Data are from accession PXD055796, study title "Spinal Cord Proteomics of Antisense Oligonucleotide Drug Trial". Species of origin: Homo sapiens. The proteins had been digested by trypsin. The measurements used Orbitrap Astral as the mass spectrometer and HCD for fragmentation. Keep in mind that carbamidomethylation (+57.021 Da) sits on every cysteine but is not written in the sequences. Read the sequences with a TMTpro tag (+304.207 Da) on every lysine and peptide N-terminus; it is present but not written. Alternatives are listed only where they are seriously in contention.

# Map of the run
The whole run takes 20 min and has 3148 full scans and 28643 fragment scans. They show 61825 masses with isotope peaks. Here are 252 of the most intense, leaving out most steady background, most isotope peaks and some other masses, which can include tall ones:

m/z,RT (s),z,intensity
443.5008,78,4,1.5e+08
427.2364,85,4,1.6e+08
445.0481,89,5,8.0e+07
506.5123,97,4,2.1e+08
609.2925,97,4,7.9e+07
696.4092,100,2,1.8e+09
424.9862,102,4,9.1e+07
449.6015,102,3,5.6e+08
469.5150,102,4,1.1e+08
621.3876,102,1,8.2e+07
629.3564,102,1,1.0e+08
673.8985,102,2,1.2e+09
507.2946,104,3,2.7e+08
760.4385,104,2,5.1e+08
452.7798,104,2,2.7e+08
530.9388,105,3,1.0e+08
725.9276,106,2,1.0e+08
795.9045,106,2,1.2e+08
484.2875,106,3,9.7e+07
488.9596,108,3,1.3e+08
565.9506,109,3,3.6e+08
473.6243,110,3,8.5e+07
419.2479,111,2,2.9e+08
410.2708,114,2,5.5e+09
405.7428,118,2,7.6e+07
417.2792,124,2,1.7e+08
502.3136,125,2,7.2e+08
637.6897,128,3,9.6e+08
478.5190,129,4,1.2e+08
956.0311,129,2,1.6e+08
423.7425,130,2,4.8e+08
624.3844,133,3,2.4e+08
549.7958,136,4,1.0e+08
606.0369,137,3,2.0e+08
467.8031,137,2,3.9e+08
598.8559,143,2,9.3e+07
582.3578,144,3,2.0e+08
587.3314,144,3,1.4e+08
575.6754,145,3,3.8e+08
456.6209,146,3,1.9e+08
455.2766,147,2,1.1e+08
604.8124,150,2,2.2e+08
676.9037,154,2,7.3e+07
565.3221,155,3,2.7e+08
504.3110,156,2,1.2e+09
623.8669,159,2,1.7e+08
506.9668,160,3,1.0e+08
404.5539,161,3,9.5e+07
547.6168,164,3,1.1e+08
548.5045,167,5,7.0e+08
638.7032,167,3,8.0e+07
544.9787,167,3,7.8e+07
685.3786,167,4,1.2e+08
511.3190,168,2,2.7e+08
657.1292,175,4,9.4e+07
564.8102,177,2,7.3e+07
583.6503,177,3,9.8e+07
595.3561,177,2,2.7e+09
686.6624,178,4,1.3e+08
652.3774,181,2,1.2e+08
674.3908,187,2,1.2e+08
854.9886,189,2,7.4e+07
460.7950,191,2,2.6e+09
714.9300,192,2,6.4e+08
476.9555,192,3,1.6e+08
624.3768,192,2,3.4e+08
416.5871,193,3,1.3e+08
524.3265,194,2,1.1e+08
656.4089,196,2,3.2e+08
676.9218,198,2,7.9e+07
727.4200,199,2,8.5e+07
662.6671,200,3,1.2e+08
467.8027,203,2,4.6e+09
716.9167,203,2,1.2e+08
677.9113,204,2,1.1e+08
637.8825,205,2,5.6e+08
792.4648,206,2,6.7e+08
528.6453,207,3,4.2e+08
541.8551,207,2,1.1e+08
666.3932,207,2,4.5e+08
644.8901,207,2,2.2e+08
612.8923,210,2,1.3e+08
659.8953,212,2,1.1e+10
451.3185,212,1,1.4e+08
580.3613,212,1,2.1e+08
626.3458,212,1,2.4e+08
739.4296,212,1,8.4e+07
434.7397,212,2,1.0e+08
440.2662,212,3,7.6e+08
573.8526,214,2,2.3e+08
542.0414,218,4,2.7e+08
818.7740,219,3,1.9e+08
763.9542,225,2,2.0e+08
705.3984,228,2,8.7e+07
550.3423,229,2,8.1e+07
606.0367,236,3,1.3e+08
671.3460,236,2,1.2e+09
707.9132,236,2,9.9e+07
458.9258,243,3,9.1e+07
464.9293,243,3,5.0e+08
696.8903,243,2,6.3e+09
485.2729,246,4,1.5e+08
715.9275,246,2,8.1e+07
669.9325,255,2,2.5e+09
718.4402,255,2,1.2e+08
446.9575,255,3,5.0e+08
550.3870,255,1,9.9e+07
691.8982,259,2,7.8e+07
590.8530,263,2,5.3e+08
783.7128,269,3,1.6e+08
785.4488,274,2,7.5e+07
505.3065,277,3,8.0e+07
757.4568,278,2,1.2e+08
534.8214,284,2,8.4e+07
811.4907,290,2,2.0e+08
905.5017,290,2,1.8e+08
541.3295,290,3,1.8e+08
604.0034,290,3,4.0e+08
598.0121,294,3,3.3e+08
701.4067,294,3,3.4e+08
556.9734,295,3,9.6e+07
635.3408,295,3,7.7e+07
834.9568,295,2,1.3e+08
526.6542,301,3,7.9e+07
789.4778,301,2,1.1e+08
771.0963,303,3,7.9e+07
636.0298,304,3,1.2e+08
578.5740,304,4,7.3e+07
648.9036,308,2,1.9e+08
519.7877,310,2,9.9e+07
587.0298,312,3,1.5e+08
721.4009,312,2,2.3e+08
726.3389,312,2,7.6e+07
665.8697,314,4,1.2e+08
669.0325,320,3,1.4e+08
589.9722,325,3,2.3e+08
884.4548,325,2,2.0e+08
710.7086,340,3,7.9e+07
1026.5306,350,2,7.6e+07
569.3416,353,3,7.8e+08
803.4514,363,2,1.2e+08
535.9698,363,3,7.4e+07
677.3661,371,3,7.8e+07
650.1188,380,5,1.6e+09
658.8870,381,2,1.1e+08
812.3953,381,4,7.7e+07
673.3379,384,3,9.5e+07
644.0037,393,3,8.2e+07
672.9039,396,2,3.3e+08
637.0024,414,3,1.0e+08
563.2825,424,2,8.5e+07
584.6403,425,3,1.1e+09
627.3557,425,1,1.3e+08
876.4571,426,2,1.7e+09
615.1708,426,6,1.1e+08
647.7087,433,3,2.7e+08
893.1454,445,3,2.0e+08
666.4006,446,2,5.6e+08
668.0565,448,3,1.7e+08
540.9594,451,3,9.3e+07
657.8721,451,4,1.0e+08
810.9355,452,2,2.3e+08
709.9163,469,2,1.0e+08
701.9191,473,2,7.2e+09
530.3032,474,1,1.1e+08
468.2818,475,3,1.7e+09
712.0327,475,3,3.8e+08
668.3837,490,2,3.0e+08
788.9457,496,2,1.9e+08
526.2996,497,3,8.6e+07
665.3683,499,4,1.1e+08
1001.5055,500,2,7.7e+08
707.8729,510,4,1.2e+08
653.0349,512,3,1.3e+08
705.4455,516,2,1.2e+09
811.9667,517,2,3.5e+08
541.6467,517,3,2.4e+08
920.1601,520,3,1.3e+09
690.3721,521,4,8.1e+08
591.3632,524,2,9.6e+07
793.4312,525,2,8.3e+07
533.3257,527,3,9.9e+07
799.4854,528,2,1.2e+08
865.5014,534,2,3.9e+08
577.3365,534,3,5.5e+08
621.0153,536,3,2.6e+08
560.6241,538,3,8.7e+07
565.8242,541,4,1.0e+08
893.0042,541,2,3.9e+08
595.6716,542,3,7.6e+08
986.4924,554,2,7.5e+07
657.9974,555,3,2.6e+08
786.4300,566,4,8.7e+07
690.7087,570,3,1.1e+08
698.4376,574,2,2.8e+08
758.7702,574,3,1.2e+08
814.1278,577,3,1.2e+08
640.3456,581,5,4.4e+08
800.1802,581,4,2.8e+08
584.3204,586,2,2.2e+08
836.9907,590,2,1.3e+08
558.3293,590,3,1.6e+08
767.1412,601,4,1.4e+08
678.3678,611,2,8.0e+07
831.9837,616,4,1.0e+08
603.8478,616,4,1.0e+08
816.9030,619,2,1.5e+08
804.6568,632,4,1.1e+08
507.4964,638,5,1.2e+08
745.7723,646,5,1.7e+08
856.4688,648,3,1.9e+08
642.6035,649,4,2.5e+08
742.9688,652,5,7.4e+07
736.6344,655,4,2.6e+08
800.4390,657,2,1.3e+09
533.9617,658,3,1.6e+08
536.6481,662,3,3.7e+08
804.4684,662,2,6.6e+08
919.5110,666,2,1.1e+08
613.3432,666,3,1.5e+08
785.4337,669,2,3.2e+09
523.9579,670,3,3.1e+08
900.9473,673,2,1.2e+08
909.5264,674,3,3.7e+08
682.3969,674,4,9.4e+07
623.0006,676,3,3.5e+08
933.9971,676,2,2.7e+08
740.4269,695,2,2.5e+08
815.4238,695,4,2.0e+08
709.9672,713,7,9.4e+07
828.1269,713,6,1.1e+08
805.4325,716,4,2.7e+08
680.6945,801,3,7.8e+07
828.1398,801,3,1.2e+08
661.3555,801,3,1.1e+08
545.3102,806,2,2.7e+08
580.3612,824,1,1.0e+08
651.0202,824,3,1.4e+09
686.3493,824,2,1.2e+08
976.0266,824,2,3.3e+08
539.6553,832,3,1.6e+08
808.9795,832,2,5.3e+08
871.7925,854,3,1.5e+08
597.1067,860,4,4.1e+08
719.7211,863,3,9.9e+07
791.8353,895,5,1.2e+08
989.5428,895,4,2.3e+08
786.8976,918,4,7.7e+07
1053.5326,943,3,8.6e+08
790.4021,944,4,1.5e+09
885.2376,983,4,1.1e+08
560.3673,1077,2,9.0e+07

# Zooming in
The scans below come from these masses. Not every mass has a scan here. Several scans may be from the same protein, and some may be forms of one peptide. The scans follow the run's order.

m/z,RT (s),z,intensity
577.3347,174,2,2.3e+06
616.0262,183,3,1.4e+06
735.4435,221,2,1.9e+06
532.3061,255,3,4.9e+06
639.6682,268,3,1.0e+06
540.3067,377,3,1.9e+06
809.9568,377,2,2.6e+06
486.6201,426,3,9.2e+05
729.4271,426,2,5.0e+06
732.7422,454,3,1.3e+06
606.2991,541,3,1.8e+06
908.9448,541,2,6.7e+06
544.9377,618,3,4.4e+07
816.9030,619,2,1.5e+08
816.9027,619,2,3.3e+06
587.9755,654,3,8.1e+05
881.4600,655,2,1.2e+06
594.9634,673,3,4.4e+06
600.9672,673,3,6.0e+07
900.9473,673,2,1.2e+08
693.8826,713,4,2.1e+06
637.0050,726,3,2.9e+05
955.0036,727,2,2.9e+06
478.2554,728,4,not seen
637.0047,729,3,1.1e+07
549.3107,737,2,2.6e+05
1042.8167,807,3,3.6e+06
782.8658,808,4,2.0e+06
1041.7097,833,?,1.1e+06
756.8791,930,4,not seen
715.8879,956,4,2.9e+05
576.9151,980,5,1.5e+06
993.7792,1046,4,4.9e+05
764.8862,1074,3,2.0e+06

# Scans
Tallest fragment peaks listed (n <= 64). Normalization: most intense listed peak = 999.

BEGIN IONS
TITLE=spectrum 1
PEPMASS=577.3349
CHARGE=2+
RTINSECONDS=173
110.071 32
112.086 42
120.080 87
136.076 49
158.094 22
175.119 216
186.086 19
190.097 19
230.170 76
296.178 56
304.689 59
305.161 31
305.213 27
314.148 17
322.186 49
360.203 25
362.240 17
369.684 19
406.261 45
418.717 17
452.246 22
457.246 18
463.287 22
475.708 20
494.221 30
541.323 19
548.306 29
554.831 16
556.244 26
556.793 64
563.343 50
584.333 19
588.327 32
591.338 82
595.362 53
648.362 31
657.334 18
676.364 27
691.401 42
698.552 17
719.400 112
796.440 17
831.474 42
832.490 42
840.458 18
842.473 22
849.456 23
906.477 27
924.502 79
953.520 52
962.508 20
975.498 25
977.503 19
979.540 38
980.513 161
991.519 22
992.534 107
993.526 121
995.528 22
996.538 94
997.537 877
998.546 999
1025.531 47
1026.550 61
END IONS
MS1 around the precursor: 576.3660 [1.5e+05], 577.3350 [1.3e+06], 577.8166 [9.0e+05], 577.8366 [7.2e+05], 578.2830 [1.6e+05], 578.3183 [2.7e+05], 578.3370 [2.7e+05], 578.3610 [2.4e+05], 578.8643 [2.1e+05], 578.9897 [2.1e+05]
Rank 1: TGQQLFR [98%]
Source protein: NADH dehydrogenase [ubiquinone] 1 alpha subcomplex subunit 8 (NDUFA8, P51970)
Fragment annotation: 175.119 -> y1 | 322.186 -> y2 | 691.401 -> y5 | 406.261 -> b1 | 463.287 -> b2 | 591.338 -> b3 | 719.400 -> b4 | 832.490 -> b5 | 979.540 -> b6 | 158.094 -> y1-NH3 | 305.161 -> y2-NH3 | 962.508 -> b6-NH3 | 563.343 -> a3 | 112.086 -> R-NH3 immonium | 120.080 -> F immonium | 305.213 -> tag ion

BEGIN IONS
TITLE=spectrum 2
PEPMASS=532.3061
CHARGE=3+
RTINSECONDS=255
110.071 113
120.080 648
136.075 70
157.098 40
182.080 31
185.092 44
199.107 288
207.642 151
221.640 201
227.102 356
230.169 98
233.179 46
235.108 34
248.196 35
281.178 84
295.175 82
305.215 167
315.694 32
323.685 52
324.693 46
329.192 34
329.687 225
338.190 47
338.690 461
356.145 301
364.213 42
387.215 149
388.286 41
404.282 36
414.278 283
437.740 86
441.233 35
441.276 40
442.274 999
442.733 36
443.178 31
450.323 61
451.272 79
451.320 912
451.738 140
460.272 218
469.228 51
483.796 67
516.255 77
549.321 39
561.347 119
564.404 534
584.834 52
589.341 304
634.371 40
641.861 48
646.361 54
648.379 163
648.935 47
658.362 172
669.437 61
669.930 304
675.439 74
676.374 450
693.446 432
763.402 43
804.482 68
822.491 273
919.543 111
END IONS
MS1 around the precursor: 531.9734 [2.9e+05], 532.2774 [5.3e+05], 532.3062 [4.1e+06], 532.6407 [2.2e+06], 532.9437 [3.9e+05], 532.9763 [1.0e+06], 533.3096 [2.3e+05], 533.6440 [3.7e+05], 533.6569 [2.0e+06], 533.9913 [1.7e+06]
Rank 1: HFSPEELK [99%]
Source protein: Alpha-crystallin B chain (CRYAB, P02511)
Fragment annotation: 451.320 -> y1 | 564.404 -> y2 | 693.446 -> y3 | 822.491 -> y4 | 919.543 -> y5 | 460.272 -> y5++ | 442.274 -> b1 | 221.640 -> b1++ | 589.341 -> b2 | 295.175 -> b2++ | 676.374 -> b3 | 338.690 -> b3++ | 387.215 -> b4++ | 451.738 -> b5++ | 516.255 -> b6++ | 675.439 -> y3-H2O | 804.482 -> y4-H2O | 451.272 -> y5-H2O++ | 658.362 -> b3-H2O | 329.687 -> b3-H2O++ | 442.733 -> b5-H2O++ | 414.278 -> a1 | 561.347 -> a2 | 648.379 -> a3 | 157.098 -> internal SP-CO | 185.092 -> internal SP | 199.107 -> internal PE-CO | 227.102 -> internal PE | 235.108 -> internal FS | 356.145 -> internal PEE | 443.178 -> internal SPEE | 469.228 -> internal PEEL | 110.071 -> H immonium | 120.080 -> F immonium | 305.215 -> tag ion

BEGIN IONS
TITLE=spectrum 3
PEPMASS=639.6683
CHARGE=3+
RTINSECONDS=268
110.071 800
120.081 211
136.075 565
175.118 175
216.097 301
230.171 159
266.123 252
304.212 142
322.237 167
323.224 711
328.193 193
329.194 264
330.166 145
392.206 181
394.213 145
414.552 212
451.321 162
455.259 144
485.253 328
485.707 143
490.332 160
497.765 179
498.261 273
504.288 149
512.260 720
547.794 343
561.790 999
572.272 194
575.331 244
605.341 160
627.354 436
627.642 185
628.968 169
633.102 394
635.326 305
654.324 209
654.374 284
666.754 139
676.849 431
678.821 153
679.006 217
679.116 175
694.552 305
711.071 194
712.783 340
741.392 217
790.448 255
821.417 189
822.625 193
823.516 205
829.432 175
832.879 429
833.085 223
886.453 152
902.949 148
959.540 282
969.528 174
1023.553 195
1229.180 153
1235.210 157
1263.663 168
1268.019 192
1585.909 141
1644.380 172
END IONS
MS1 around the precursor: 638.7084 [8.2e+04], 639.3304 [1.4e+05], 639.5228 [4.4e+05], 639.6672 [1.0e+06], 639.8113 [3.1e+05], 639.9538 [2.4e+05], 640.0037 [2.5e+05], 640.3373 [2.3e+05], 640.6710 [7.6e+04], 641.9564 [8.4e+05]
Rank 1: AAAHCAHVFTTVSQI [30%] or other [70%]
Source protein: Glycogen [starch] synthase, muscle (GYS1, P13807), if the peptide is right
Fragment annotation: 328.193 -> b4++ | 886.453 -> b6 | 512.260 -> b7++ | 561.790 -> b8++ | 635.326 -> b9++ | 829.432 -> b13++ | 330.166 -> y3-NH3 | 676.849 -> b10-H2O++ | 490.332 -> a3 | 485.253 -> internal HVFT | 110.071 -> H immonium | 120.081 -> F immonium

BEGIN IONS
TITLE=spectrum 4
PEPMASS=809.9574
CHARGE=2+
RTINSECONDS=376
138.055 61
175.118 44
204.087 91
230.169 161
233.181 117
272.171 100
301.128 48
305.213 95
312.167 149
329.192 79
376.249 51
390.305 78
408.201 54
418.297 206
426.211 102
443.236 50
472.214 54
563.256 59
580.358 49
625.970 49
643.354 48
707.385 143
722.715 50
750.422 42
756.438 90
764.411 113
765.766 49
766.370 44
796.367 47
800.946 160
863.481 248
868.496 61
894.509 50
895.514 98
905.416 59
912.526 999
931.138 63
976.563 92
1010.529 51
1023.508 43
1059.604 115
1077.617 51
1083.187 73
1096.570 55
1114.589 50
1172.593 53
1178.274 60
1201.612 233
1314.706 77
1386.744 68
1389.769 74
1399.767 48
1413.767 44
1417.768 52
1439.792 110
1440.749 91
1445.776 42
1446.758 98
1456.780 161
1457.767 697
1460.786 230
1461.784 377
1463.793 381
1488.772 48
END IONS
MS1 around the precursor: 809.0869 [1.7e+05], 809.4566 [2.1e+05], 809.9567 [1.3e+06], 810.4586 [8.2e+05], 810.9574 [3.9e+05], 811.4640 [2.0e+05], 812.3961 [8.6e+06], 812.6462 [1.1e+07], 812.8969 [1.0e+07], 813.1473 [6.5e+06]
Rank 1: LSSDGVLTVNGPR [99%]
Source protein: Alpha-crystallin B chain (CRYAB, P02511)
Fragment annotation: 175.118 -> y1 | 272.171 -> y2 | 329.192 -> y3 | 443.236 -> y4 | 643.354 -> y6 | 756.438 -> y7 | 912.526 -> y9 | 1114.589 -> y11 | 1201.612 -> y12 | 418.297 -> b1 | 707.385 -> b4 | 764.411 -> b5 | 863.481 -> b6 | 976.563 -> b7 | 1077.617 -> b8 | 312.167 -> y3-NH3 | 426.211 -> y4-NH3 | 894.509 -> y9-H2O | 1010.529 -> y10-NH3 | 1096.570 -> y11-H2O | 1059.604 -> b8-H2O | 390.305 -> a1 | 800.946 -> precursor-H2O++ | 305.213 -> tag ion

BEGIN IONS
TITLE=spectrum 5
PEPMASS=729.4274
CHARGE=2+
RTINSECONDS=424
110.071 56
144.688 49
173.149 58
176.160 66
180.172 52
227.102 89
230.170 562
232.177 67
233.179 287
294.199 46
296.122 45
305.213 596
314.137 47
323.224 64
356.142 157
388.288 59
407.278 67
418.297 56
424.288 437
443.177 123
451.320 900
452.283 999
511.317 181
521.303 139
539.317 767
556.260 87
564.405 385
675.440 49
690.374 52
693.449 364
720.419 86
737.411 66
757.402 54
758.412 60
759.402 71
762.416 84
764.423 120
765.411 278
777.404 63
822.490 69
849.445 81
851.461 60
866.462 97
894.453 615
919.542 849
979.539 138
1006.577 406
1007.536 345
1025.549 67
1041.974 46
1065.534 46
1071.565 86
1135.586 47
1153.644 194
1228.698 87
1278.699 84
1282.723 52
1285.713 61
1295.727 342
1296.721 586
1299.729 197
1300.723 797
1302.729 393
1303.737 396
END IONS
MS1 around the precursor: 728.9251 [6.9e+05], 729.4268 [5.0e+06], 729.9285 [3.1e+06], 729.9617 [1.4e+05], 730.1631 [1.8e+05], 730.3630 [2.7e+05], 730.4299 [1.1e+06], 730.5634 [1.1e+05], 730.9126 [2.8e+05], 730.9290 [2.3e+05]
Against scan 2, the neutral mass is about 137.06 Da lighter. Recurring here: scan 2's y1, y2, y3, y4 and y5. Shifted by that mass: that scan's b2 to 452.283 (b1 here), b3 to 539.317 (b2 here).
Rank 1: FSPEELK [99%]
Source protein: Alpha-crystallin B chain (CRYAB, P02511)
Fragment annotation: 451.320 -> y1 | 564.405 -> y2 | 693.449 -> y3 | 822.490 -> y4 | 919.542 -> y5 | 1006.577 -> y6 | 452.283 -> b1 | 539.317 -> b2 | 765.411 -> b4 | 894.453 -> b5 | 1007.536 -> b6 | 675.440 -> y3-H2O | 521.303 -> b2-H2O | 424.288 -> a1 | 511.317 -> a2 | 737.411 -> a4 | 866.462 -> a5 | 979.539 -> a6 | 720.419 -> precursor-H2O++ | 227.102 -> internal PE | 296.122 -> internal SPE-H2O | 314.137 -> internal SPE | 443.177 -> internal SPEE | 305.213 -> tag ion

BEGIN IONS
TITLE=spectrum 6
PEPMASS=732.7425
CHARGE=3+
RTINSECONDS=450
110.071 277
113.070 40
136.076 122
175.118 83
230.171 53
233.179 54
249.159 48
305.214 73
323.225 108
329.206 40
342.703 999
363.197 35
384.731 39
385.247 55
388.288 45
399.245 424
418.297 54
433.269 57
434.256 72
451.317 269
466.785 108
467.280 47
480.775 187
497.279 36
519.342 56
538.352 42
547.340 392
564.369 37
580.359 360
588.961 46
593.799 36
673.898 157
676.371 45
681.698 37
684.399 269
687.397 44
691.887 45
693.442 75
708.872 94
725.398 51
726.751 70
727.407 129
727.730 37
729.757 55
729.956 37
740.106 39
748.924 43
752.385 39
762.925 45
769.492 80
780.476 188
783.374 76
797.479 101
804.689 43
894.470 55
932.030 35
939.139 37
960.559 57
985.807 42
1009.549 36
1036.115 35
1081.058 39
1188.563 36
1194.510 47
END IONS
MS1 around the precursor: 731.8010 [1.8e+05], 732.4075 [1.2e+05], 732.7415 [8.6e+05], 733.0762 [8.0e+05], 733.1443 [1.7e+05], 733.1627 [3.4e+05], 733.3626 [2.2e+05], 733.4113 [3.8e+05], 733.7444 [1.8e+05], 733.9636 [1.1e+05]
Rank 1: LEHLYLNNN[Deamidated]SIEK [65%] or LEHLYLNN[Deamidated]NSIEK [25%] or LEHLYLN[Deamidated]NNSIEK [5%]
Source protein: Prolargin (PRELP, P51888)
Fragment annotation for the leading candidate: 451.317 -> y1 | 580.359 -> y2 | 693.442 -> y3 | 780.476 -> y4 | 1009.549 -> y6 | 418.297 -> b1 | 547.340 -> b2 | 684.399 -> b3 | 342.703 -> b3++ | 797.479 -> b4 | 399.245 -> b4++ | 480.775 -> b5++ | 708.872 -> b9++ | 752.385 -> b10++ | 519.342 -> a2 | 110.071 -> H immonium | 136.076 -> Y immonium | 305.214 -> tag ion

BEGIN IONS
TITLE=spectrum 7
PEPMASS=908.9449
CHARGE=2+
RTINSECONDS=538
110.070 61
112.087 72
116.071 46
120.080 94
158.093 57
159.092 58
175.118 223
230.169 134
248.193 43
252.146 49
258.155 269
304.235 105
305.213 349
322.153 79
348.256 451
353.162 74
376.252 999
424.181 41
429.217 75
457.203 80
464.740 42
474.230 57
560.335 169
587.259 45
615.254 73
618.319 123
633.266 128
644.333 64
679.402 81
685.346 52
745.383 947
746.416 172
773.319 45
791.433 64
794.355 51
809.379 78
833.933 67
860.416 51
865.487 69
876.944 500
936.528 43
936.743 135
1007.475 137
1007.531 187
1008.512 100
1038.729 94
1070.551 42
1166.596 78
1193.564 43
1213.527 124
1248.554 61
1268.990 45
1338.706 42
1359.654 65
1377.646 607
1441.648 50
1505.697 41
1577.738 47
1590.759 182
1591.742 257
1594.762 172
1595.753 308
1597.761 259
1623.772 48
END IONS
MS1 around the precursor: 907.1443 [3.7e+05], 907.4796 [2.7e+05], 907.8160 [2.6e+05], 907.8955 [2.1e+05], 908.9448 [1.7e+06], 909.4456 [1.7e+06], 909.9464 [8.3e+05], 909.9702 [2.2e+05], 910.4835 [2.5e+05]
Rank 1: APSWFDTGLSEM[Oxidation]R [99%]
Source protein: Alpha-crystallin B chain (CRYAB, P02511)
Fragment annotation: 175.118 -> y1 | 322.153 -> y2 | 809.379 -> y7 | 1441.648 -> y12 | 376.252 -> b1 | 560.335 -> b3 | 746.416 -> b4 | 1008.512 -> b6 | 1166.596 -> b8 | 158.093 -> y1-NH3 | 258.155 -> y2-CH4SO | 474.230 -> y4-CH4SO | 644.333 -> y6-CH4SO | 745.383 -> y7-CH4SO | 860.416 -> y8-CH4SO | 1007.475 -> y9-CH4SO | 1193.564 -> y10-CH4SO | 1377.646 -> y12-CH4SO | 348.256 -> a1 | 876.944 -> precursor-CH4SO++ | 633.266 -> internal PSWFD | 112.087 -> R-NH3 immonium | 120.080 -> F immonium | 159.092 -> W immonium | 305.213 -> tag ion

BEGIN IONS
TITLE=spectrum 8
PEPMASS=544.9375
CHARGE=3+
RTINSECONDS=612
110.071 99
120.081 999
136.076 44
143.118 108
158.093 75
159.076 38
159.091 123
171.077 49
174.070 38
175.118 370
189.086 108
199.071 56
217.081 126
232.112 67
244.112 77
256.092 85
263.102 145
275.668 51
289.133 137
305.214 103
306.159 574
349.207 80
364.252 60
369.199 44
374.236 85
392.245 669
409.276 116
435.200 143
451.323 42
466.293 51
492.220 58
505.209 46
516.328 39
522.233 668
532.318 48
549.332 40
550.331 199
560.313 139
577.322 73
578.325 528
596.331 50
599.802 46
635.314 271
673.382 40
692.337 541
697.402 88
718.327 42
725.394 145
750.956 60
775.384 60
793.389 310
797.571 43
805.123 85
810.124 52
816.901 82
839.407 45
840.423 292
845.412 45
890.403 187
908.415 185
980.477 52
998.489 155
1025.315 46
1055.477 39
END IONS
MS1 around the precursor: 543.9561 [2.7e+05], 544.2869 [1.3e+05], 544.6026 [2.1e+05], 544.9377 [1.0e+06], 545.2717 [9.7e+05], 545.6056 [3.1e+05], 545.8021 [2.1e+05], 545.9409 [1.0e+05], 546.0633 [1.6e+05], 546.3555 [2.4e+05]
Rank 1: SWFDTGLSEMR [99%]
Source protein: Alpha-crystallin B chain (CRYAB, P02511)
Fragment annotation: 175.118 -> y1 | 306.159 -> y2 | 435.200 -> y3 | 522.233 -> y4 | 635.314 -> y5 | 692.337 -> y6 | 793.389 -> y7 | 908.415 -> y8 | 1055.477 -> y9 | 392.245 -> b1 | 578.325 -> b2 | 725.394 -> b3 | 840.423 -> b4 | 998.489 -> b6 | 158.093 -> y1-NH3 | 289.133 -> y2-NH3 | 505.209 -> y4-NH3 | 775.384 -> y7-H2O | 890.403 -> y8-H2O | 560.313 -> b2-H2O | 980.477 -> b6-H2O | 364.252 -> a1 | 550.331 -> a2 | 697.402 -> a3 | 816.901 -> precursor++ | 159.076 -> internal TG | 189.086 -> internal DT-CO | 199.071 -> internal DT-H2O | 217.081 -> internal DT | 263.102 -> internal FD | 120.081 -> F immonium | 159.091 -> W immonium | 305.214 -> tag ion

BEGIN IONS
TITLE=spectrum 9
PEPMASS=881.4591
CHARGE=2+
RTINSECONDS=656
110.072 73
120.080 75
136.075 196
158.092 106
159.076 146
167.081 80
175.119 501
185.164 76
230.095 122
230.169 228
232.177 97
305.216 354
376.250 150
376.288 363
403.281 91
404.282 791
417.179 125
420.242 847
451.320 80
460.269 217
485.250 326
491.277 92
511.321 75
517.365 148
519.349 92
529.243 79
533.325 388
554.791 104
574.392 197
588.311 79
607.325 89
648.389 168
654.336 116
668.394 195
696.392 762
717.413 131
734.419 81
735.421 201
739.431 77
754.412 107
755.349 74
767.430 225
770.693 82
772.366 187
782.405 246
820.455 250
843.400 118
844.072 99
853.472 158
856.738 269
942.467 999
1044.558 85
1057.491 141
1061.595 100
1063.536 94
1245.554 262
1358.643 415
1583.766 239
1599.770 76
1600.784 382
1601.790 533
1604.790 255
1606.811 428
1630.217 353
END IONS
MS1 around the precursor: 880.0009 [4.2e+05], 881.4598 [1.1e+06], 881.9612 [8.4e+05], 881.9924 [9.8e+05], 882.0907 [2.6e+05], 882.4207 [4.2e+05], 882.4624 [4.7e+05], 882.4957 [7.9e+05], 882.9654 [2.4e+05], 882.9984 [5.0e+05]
Rank 1: VIGMDVAASEFYR [99%]
Source protein: Gamma-enolase (ENO2, P09104) (or a close relative)
Fragment annotation: 175.119 -> y1 | 485.250 -> y3 | 772.366 -> y6 | 843.400 -> y7 | 942.467 -> y8 | 1057.491 -> y9 | 1245.554 -> y11 | 1358.643 -> y12 | 404.282 -> b1 | 517.365 -> b2 | 574.392 -> b3 | 820.455 -> b5 | 1061.595 -> b8 | 158.092 -> y1-NH3 | 376.288 -> a1 | 417.179 -> internal IGMD | 120.080 -> F immonium | 136.075 -> Y immonium | 305.216 -> tag ion

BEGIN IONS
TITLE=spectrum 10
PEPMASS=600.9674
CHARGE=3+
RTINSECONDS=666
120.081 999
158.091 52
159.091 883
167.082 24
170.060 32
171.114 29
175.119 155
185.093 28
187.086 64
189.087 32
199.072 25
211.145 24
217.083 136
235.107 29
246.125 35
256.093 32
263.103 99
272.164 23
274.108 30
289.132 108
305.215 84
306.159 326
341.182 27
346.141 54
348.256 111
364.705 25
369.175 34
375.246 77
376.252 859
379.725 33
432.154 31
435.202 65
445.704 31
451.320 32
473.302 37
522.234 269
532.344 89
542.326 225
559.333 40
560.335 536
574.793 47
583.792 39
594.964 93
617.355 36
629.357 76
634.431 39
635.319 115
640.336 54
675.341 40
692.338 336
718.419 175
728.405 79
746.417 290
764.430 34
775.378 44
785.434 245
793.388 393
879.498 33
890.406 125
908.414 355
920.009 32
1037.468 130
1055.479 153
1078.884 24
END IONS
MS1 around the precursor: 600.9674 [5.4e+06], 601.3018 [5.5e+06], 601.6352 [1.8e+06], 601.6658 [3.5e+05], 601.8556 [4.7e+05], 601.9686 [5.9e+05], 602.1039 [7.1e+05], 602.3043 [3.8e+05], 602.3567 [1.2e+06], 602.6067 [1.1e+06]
Relative to scan 7, the neutral mass is about 15.99 Da lighter. Recurring here: scan 7's b1, b3, b4 and y1. Shifted by that mass: that scan's y2 to 306.159, y7 to 793.388.
Rank 1: APSWFDTGLSEMR [99%]
Source protein: Alpha-crystallin B chain (CRYAB, P02511)
Fragment annotation: 175.119 -> y1 | 306.159 -> y2 | 435.202 -> y3 | 522.234 -> y4 | 635.319 -> y5 | 692.338 -> y6 | 793.388 -> y7 | 908.414 -> y8 | 1055.479 -> y9 | 376.252 -> b1 | 473.302 -> b2 | 560.335 -> b3 | 746.417 -> b4 | 158.091 -> y1-NH3 | 289.132 -> y2-NH3 | 775.378 -> y7-H2O | 890.406 -> y8-H2O | 445.704 -> y8-H2O++ | 1037.468 -> y9-H2O | 542.326 -> b3-H2O | 728.405 -> b4-H2O | 348.256 -> a1 | 532.344 -> a3 | 718.419 -> a4 | 594.964 -> precursor-H2O+++ | 167.082 -> internal PS-H2O | 171.114 -> internal GL | 185.093 -> internal PS | 189.087 -> internal DT-CO | 199.072 -> internal DT-H2O | 217.083 -> internal DT | 235.107 -> internal FD-CO | 263.103 -> internal FD | 120.081 -> F immonium | 159.091 -> W immonium | 305.215 -> tag ion

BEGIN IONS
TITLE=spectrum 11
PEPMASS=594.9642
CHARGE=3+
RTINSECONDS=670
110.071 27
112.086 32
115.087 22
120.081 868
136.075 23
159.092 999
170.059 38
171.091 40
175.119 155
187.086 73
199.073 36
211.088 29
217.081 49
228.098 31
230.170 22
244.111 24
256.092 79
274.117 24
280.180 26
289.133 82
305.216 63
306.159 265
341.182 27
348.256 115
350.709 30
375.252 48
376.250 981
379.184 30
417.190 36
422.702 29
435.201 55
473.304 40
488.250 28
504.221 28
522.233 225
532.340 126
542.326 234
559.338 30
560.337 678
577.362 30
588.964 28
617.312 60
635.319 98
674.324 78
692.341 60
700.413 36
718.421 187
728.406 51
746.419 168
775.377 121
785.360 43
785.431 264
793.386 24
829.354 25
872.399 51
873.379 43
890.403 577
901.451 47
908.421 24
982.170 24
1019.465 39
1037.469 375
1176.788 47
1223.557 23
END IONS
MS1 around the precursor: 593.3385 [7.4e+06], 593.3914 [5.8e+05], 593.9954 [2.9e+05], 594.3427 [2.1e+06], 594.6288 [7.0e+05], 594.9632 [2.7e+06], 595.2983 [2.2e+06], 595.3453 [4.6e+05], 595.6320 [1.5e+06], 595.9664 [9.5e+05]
Rank 1: unassigned

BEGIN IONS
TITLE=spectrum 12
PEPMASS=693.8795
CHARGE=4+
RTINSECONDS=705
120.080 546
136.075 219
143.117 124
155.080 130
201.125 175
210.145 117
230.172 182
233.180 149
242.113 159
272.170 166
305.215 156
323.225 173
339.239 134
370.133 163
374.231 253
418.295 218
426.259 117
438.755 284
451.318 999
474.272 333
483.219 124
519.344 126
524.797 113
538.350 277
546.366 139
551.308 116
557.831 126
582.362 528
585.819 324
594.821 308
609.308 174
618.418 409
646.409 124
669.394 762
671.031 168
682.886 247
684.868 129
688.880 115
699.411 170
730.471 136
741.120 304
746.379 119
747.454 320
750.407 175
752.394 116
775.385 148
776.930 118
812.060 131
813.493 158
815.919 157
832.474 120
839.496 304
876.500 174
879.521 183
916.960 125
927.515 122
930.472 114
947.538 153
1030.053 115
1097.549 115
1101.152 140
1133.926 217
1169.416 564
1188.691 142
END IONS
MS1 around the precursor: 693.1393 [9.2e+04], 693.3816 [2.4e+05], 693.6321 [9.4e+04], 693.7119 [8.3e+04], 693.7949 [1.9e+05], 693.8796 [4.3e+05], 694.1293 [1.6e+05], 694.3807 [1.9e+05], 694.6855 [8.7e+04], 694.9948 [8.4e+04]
Rank 1: LTVEEATASVSEGGGLQGISMK [90%]
Source protein: Calcium-dependent secretion activator 1 (CADPS, Q9ULU8)
Fragment annotation: 451.318 -> y1 | 582.362 -> y2 | 669.394 -> y3 | 839.496 -> y5 | 418.295 -> b1 | 519.344 -> b2 | 618.418 -> b3 | 747.454 -> b4 | 876.500 -> b5 | 947.538 -> b6 | 305.215 -> tag ion

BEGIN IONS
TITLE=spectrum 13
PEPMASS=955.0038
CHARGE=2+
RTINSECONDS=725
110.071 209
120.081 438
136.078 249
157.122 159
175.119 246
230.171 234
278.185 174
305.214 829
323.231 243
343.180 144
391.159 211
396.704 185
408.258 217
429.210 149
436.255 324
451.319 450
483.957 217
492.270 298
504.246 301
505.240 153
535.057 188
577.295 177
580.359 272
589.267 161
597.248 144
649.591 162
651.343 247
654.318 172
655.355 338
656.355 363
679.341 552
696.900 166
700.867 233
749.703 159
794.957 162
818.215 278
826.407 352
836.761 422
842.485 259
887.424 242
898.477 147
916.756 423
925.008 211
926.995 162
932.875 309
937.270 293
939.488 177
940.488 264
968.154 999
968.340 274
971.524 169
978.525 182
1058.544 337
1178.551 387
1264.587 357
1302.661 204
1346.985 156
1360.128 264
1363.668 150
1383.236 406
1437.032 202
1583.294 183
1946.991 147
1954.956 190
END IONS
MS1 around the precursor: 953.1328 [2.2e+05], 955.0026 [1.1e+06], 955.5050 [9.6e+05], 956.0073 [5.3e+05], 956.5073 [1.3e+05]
Rank 1: MNEFLENFEK [99%]
Source protein: Protein NipSnap homolog 3A (NIPSNAP3A, Q9UFN0)
Fragment annotation: 451.319 -> y1 | 580.359 -> y2 | 436.255 -> b1 | 679.341 -> b3 | 826.407 -> b4 | 939.488 -> b5 | 408.258 -> a1 | 651.343 -> a3 | 120.081 -> F immonium | 305.214 -> tag ion

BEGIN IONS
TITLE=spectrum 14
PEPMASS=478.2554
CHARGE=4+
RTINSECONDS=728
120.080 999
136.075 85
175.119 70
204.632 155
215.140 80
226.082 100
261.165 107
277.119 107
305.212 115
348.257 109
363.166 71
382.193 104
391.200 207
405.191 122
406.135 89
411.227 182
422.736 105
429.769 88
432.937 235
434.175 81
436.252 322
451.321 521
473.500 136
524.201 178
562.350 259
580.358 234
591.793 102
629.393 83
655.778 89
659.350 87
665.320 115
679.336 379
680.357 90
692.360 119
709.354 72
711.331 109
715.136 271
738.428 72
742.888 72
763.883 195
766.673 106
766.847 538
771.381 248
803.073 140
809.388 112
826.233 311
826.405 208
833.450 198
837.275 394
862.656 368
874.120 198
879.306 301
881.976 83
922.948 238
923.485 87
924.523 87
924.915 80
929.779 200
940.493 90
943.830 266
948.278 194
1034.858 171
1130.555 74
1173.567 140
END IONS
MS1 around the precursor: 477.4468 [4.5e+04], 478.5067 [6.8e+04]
Rank 1: MNEFLENFEK selected as M+1 [99%]
Source protein: Protein NipSnap homolog 3A (NIPSNAP3A, Q9UFN0)
Fragment annotation: 451.321 -> y1 | 580.358 -> y2 | 680.357 -> y8++ | 436.252 -> b1 | 679.336 -> b3 | 826.405 -> b4 | 562.350 -> y2-H2O | 473.500 -> precursor-H2O++++ | 120.080 -> F immonium | 305.212 -> tag ion

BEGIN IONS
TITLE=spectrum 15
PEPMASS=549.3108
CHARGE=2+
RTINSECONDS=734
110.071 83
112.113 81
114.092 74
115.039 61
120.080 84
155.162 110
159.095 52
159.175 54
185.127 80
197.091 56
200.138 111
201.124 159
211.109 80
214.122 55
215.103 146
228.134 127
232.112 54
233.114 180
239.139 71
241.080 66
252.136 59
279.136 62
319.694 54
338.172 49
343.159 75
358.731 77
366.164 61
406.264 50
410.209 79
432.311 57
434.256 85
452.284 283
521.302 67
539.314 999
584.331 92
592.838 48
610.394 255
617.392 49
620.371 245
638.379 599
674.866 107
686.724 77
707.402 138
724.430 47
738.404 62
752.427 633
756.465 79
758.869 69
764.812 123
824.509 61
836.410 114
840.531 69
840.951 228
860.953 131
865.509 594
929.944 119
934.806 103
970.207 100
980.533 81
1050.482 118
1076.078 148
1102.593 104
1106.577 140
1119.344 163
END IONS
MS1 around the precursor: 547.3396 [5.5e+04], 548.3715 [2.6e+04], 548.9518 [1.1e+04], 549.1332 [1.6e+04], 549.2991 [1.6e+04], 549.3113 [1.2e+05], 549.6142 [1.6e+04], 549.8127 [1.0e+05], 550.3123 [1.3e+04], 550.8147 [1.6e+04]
Rank 1: FSVNLDV [98%]
Source protein: Alpha-crystallin B chain (CRYAB, P02511)
Fragment annotation: 233.114 -> y2 | 452.284 -> b1 | 539.314 -> b2 | 638.379 -> b3 | 752.427 -> b4 | 865.509 -> b5 | 980.533 -> b6 | 215.103 -> y2-H2O | 521.302 -> b2-H2O | 620.371 -> b3-H2O | 610.394 -> a3 | 724.430 -> a4 | 200.138 -> internal NL-CO | 228.134 -> internal NL | 343.159 -> internal NLD | 120.080 -> F immonium

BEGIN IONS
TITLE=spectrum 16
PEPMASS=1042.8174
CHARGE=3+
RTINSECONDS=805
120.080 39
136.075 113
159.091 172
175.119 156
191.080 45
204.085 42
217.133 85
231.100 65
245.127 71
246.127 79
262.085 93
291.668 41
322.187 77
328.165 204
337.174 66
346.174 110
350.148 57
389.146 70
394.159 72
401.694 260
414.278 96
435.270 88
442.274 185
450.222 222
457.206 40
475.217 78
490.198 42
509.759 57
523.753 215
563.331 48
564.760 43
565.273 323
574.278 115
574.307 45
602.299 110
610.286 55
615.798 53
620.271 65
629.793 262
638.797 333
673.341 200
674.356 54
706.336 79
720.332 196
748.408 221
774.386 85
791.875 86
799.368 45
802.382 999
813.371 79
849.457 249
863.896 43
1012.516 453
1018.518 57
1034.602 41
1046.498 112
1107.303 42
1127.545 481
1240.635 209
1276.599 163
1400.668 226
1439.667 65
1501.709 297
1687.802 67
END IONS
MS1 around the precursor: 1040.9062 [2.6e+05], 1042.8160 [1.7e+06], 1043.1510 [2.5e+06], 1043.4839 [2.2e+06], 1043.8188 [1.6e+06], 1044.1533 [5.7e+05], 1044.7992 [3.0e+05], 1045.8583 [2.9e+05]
Rank 1: HCAEPFTEYWTCIDYTGQQLFR [99%]
Source protein: NADH dehydrogenase [ubiquinone] 1 alpha subcomplex subunit 8 (NDUFA8, P51970)
Fragment annotation: 175.119 -> y1 | 322.187 -> y2 | 435.270 -> y3 | 563.331 -> y4 | 748.408 -> y6 | 849.457 -> y7 | 1012.516 -> y8 | 1127.545 -> y9 | 1240.635 -> y10 | 1400.668 -> y11 | 1501.709 -> y12 | 1687.802 -> y13 | 442.274 -> b1 | 602.299 -> b2 | 673.341 -> b3 | 337.174 -> b3++ | 802.382 -> b4 | 401.694 -> b4++ | 450.222 -> b5++ | 1046.498 -> b6 | 523.753 -> b6++ | 574.278 -> b7++ | 1276.599 -> b8 | 638.797 -> b8++ | 1439.667 -> b9 | 720.332 -> b9++ | 813.371 -> b10++ | 863.896 -> b11++ | 674.356 -> y5-NH3 | 328.165 -> b3-H2O++ | 565.273 -> b7-H2O++ | 629.793 -> b8-H2O++ | 414.278 -> a1 | 574.307 -> a2 | 774.386 -> a4 | 217.133 -> internal PF-CO | 245.127 -> internal PF | 262.085 -> internal TC | 346.174 -> internal PFT | 350.148 -> internal YW | 389.146 -> internal CID | 394.159 -> internal TEY | 475.217 -> internal EPFT | 490.198 -> internal TCID | 120.080 -> F immonium | 136.075 -> Y immonium | 159.091 -> W immonium

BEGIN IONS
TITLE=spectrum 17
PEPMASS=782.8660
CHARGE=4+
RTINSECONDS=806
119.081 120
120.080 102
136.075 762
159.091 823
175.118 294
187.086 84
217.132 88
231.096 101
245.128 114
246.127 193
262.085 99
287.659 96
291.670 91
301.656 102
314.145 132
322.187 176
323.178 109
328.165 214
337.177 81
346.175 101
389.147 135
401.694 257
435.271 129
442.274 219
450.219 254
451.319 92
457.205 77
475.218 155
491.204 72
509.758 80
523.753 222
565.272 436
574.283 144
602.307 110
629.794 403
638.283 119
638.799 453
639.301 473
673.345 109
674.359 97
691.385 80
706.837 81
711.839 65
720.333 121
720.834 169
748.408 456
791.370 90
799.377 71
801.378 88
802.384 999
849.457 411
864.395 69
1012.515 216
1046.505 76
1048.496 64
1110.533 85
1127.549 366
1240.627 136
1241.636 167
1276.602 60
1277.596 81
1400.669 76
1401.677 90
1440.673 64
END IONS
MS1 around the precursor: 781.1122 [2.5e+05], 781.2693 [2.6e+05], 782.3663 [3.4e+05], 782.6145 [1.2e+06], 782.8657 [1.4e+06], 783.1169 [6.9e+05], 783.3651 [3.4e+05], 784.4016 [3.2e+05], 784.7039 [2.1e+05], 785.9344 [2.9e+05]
Rank 1: HCAEPFTEYWTCIDYTGQQLFR selected as M+2 [99%]
Source protein: NADH dehydrogenase [ubiquinone] 1 alpha subcomplex subunit 8 (NDUFA8, P51970)
Fragment annotation: 175.118 -> y1 | 322.187 -> y2 | 435.271 -> y3 | 691.385 -> y5 | 748.408 -> y6 | 849.457 -> y7 | 1012.515 -> y8 | 1127.549 -> y9 | 1240.627 -> y10 | 1400.669 -> y11 | 442.274 -> b1 | 602.307 -> b2 | 301.656 -> b2++ | 673.345 -> b3 | 337.177 -> b3++ | 802.384 -> b4 | 401.694 -> b4++ | 450.219 -> b5++ | 1046.505 -> b6 | 523.753 -> b6++ | 574.283 -> b7++ | 1276.602 -> b8 | 638.799 -> b8++ | 720.333 -> b9++ | 674.359 -> y5-NH3 | 1110.533 -> y9-NH3 | 328.165 -> b3-H2O++ | 565.272 -> b7-H2O++ | 629.794 -> b8-H2O++ | 217.132 -> internal PF-CO | 231.096 -> internal TE | 245.128 -> internal PF | 262.085 -> internal TC | 314.145 -> internal GQQ | 346.175 -> internal PFT | 389.147 -> internal CID | 475.218 -> internal EPFT | 638.283 -> internal PFTEY | 120.080 -> F immonium | 136.075 -> Y immonium | 159.091 -> W immonium | 639.301 -> b8++ 13C | 720.834 -> b9++ 13C | 1241.636 -> y10 13C | 1277.596 -> b8 13C | 1401.677 -> y11 13C

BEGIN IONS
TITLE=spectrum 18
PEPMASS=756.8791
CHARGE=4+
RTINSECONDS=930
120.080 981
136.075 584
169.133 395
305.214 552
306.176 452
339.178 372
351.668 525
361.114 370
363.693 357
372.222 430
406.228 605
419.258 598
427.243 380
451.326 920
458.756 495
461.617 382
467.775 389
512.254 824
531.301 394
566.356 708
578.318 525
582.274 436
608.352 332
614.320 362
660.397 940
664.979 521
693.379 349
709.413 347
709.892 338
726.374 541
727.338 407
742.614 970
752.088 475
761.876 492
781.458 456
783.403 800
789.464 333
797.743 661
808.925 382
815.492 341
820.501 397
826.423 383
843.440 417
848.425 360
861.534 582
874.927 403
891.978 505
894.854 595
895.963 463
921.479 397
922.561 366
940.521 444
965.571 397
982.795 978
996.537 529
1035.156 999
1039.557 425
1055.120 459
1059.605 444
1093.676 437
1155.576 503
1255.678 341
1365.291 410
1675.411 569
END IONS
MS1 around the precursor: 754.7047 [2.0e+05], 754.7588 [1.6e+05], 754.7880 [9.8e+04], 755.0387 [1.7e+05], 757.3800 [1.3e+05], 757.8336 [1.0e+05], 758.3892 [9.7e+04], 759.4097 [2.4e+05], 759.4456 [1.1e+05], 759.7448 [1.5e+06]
Rank 1: NLQTCMEVLEALYDGSLGDCK [90%]
Source protein: N-alpha-acetyltransferase 15, NatA auxiliary subunit (NAA15, Q9BXJ9)
Fragment annotation: 451.326 -> y1 | 306.176 -> y2++ | 726.374 -> y3 | 363.693 -> y3++ | 783.403 -> y4 | 1155.576 -> y8 | 419.258 -> b1 | 660.397 -> b3 | 921.479 -> b5 | 512.254 -> y7-NH3++ | 136.075 -> Y immonium | 305.214 -> tag ion

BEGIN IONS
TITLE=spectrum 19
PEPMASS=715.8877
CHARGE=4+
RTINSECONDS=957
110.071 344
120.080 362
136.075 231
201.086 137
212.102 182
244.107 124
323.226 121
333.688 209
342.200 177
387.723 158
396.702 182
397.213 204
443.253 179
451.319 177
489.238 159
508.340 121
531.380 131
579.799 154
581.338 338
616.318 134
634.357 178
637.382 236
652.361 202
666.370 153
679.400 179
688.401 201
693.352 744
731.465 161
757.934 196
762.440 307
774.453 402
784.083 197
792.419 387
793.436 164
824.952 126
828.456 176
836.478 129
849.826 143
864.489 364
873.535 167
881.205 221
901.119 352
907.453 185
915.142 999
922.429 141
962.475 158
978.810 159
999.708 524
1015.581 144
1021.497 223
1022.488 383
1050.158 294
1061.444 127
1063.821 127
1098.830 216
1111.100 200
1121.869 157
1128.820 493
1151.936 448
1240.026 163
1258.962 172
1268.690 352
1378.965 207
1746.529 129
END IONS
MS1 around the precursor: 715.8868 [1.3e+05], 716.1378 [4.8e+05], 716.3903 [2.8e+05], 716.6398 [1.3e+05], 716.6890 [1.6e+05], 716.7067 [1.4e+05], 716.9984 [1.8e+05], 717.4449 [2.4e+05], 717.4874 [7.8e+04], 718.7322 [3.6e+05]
Rank 1: AD[Dehydrated]GYVDNLAEAVDLLLQHADK [35%] or other [65%]
Source protein: Phospholysine phosphohistidine inorganic pyrophosphate phosphatase (LHPP, Q9H008), if the peptide is right
Fragment annotation: 451.319 -> y1 | 637.382 -> y3 | 387.723 -> y4++ | 1015.581 -> y6 | 693.352 -> b4 | 792.419 -> b5 | 907.453 -> b6 | 1021.497 -> b7 | 342.200 -> internal DLL | 110.071 -> H immonium | 136.075 -> Y immonium

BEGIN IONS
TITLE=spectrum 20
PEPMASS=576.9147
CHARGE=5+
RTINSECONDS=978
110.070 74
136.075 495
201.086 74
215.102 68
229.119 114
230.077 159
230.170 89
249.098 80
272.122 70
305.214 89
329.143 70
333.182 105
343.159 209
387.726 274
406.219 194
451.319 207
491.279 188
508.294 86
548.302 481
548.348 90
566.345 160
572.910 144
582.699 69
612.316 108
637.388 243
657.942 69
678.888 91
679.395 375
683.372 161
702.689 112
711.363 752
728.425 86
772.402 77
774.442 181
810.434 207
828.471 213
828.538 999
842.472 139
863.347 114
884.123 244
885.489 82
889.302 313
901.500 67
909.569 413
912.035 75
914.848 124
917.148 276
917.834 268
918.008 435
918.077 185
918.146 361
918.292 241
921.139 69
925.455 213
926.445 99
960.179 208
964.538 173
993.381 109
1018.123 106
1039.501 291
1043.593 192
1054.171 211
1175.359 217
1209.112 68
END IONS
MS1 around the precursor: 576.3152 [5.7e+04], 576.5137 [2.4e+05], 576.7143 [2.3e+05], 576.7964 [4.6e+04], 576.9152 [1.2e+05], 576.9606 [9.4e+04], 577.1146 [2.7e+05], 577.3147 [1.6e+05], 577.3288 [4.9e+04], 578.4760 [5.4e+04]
Rank 1: ADGYVDNLAEAVDLLLQHADK selected as M+2 [99%]
Source protein: Phospholysine phosphohistidine inorganic pyrophosphate phosphatase (LHPP, Q9H008)
Fragment annotation: 451.319 -> y1 | 566.345 -> y2 | 637.388 -> y3 | 774.442 -> y4 | 387.726 -> y4++ | 508.294 -> y6++ | 678.888 -> y9++ | 728.425 -> y10++ | 828.471 -> y12++ | 491.279 -> b2 | 548.302 -> b3 | 711.363 -> b4 | 810.434 -> b5 | 925.455 -> b6 | 1039.501 -> b7 | 885.489 -> y5-NH3 | 683.372 -> a4 | 572.910 -> precursor-H2O^5 | 272.122 -> internal AEA | 329.143 -> internal VDN | 343.159 -> internal DNL | 110.070 -> H immonium | 136.075 -> Y immonium | 305.214 -> tag ion | 679.395 -> y9++ 13C

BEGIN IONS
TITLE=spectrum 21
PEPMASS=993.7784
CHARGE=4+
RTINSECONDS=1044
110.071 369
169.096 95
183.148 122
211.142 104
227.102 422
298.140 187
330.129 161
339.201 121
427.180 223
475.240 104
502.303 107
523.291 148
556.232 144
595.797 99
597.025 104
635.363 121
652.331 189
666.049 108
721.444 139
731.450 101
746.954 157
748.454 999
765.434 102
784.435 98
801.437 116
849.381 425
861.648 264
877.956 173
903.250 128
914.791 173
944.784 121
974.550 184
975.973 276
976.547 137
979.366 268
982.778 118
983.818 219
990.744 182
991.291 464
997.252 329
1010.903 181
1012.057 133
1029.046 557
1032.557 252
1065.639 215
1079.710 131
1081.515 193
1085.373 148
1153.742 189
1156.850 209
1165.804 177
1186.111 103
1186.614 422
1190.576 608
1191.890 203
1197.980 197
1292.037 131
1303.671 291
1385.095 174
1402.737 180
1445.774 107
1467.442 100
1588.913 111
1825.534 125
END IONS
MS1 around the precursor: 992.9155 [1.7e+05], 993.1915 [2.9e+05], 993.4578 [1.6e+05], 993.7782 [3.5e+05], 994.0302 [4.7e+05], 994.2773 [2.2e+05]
Rank 1: ATASLPEAEELIAPGTPIQFDIVLPATEFLDQNR selected as M+1 [60%] or other [40%]
Source protein: DCC-interacting protein 13-beta (APPL2, Q8NEU8), if the peptide is right
Fragment annotation: 1190.576 -> y10 | 595.797 -> y10++ | 652.331 -> y11++ | 1402.737 -> y12 | 1186.111 -> y21++ | 635.363 -> b4 | 748.454 -> b5 | 974.550 -> b7 | 1303.671 -> b10 | 298.140 -> internal PEA | 330.129 -> internal EAE | 339.201 -> internal PIQ | 427.180 -> internal PEAE | 1186.614 -> y21++ 13C

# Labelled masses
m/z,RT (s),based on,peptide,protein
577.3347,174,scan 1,TGQQLFR,NDUFA8
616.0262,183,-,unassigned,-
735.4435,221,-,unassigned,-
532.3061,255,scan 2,HFSPEELK,CRYAB
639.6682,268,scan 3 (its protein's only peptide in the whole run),AAAHCAHVFTTVSQI (only a guess),"GYS1, if the peptide is right (rests on one peptide)"
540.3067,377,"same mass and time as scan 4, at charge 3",LSSDGVLTVNGPR,CRYAB
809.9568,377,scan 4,LSSDGVLTVNGPR,CRYAB
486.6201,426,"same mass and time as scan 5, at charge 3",FSPEELK,CRYAB
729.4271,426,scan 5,FSPEELK,CRYAB
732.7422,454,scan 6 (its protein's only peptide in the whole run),LEHLYLNNN[Deamidated]SIEK (site uncertain),PRELP (rests on one peptide)
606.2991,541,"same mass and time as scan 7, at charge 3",APSWFDTGLSEM[Oxidation]R,CRYAB
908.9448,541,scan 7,APSWFDTGLSEM[Oxidation]R,CRYAB
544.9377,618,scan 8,SWFDTGLSEMR,CRYAB
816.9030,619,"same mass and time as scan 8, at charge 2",SWFDTGLSEMR,CRYAB
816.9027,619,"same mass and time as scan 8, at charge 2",SWFDTGLSEMR,CRYAB
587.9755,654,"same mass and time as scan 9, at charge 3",VIGMDVAASEFYR,ENO2 (or a close relative)
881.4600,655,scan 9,VIGMDVAASEFYR,ENO2 (or a close relative)
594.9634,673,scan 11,unassigned,-
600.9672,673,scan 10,APSWFDTGLSEMR,CRYAB
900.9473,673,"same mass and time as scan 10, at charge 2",APSWFDTGLSEMR,CRYAB
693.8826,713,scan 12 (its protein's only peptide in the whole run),LTVEEATASVSEGGGLQGISMK,CADPS (rests on one peptide)
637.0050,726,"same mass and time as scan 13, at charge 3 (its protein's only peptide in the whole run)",MNEFLENFEK,NIPSNAP3A (rests on one peptide)
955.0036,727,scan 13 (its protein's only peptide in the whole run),MNEFLENFEK,NIPSNAP3A (rests on one peptide)
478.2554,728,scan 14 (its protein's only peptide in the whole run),MNEFLENFEK selected as M+1,NIPSNAP3A (rests on one peptide)
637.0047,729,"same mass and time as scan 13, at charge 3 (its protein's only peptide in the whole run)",MNEFLENFEK,NIPSNAP3A (rests on one peptide)
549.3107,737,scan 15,FSVNLDV,CRYAB
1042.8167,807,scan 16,HCAEPFTEYWTCIDYTGQQLFR,NDUFA8
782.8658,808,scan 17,HCAEPFTEYWTCIDYTGQQLFR selected as M+2,NDUFA8
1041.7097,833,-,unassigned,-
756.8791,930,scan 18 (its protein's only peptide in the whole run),NLQTCMEVLEALYDGSLGDCK,NAA15 (rests on one peptide)
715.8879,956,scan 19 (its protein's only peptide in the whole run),AD[Dehydrated]GYVDNLAEAVDLLLQHADK (only a guess),"LHPP, if the peptide is right (rests on one peptide)"
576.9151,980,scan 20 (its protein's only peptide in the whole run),ADGYVDNLAEAVDLLLQHADK selected as M+2,LHPP (rests on one peptide)
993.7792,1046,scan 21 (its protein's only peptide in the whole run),ATASLPEAEELIAPGTPIQFDIVLPATEFLDQNR selected as M+1 (uncertain),"APPL2, if the peptide is right (rests on one peptide)"
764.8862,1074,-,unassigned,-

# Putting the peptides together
- Scans 1, 16 and 17: 2 peptides of NADH dehydrogenase [ubiquinone] 1 alpha subcomplex subunit 8 (NDUFA8, P51970). These scans cover residues 77-98 of its 172 residues.
- Scans 2, 4, 5, 7, 8, 10 and 15: 6 peptides of Alpha-crystallin B chain (CRYAB, P02511). These scans cover residues 57-69, 75-81, 83-90 and 137-149 of its 175 residues.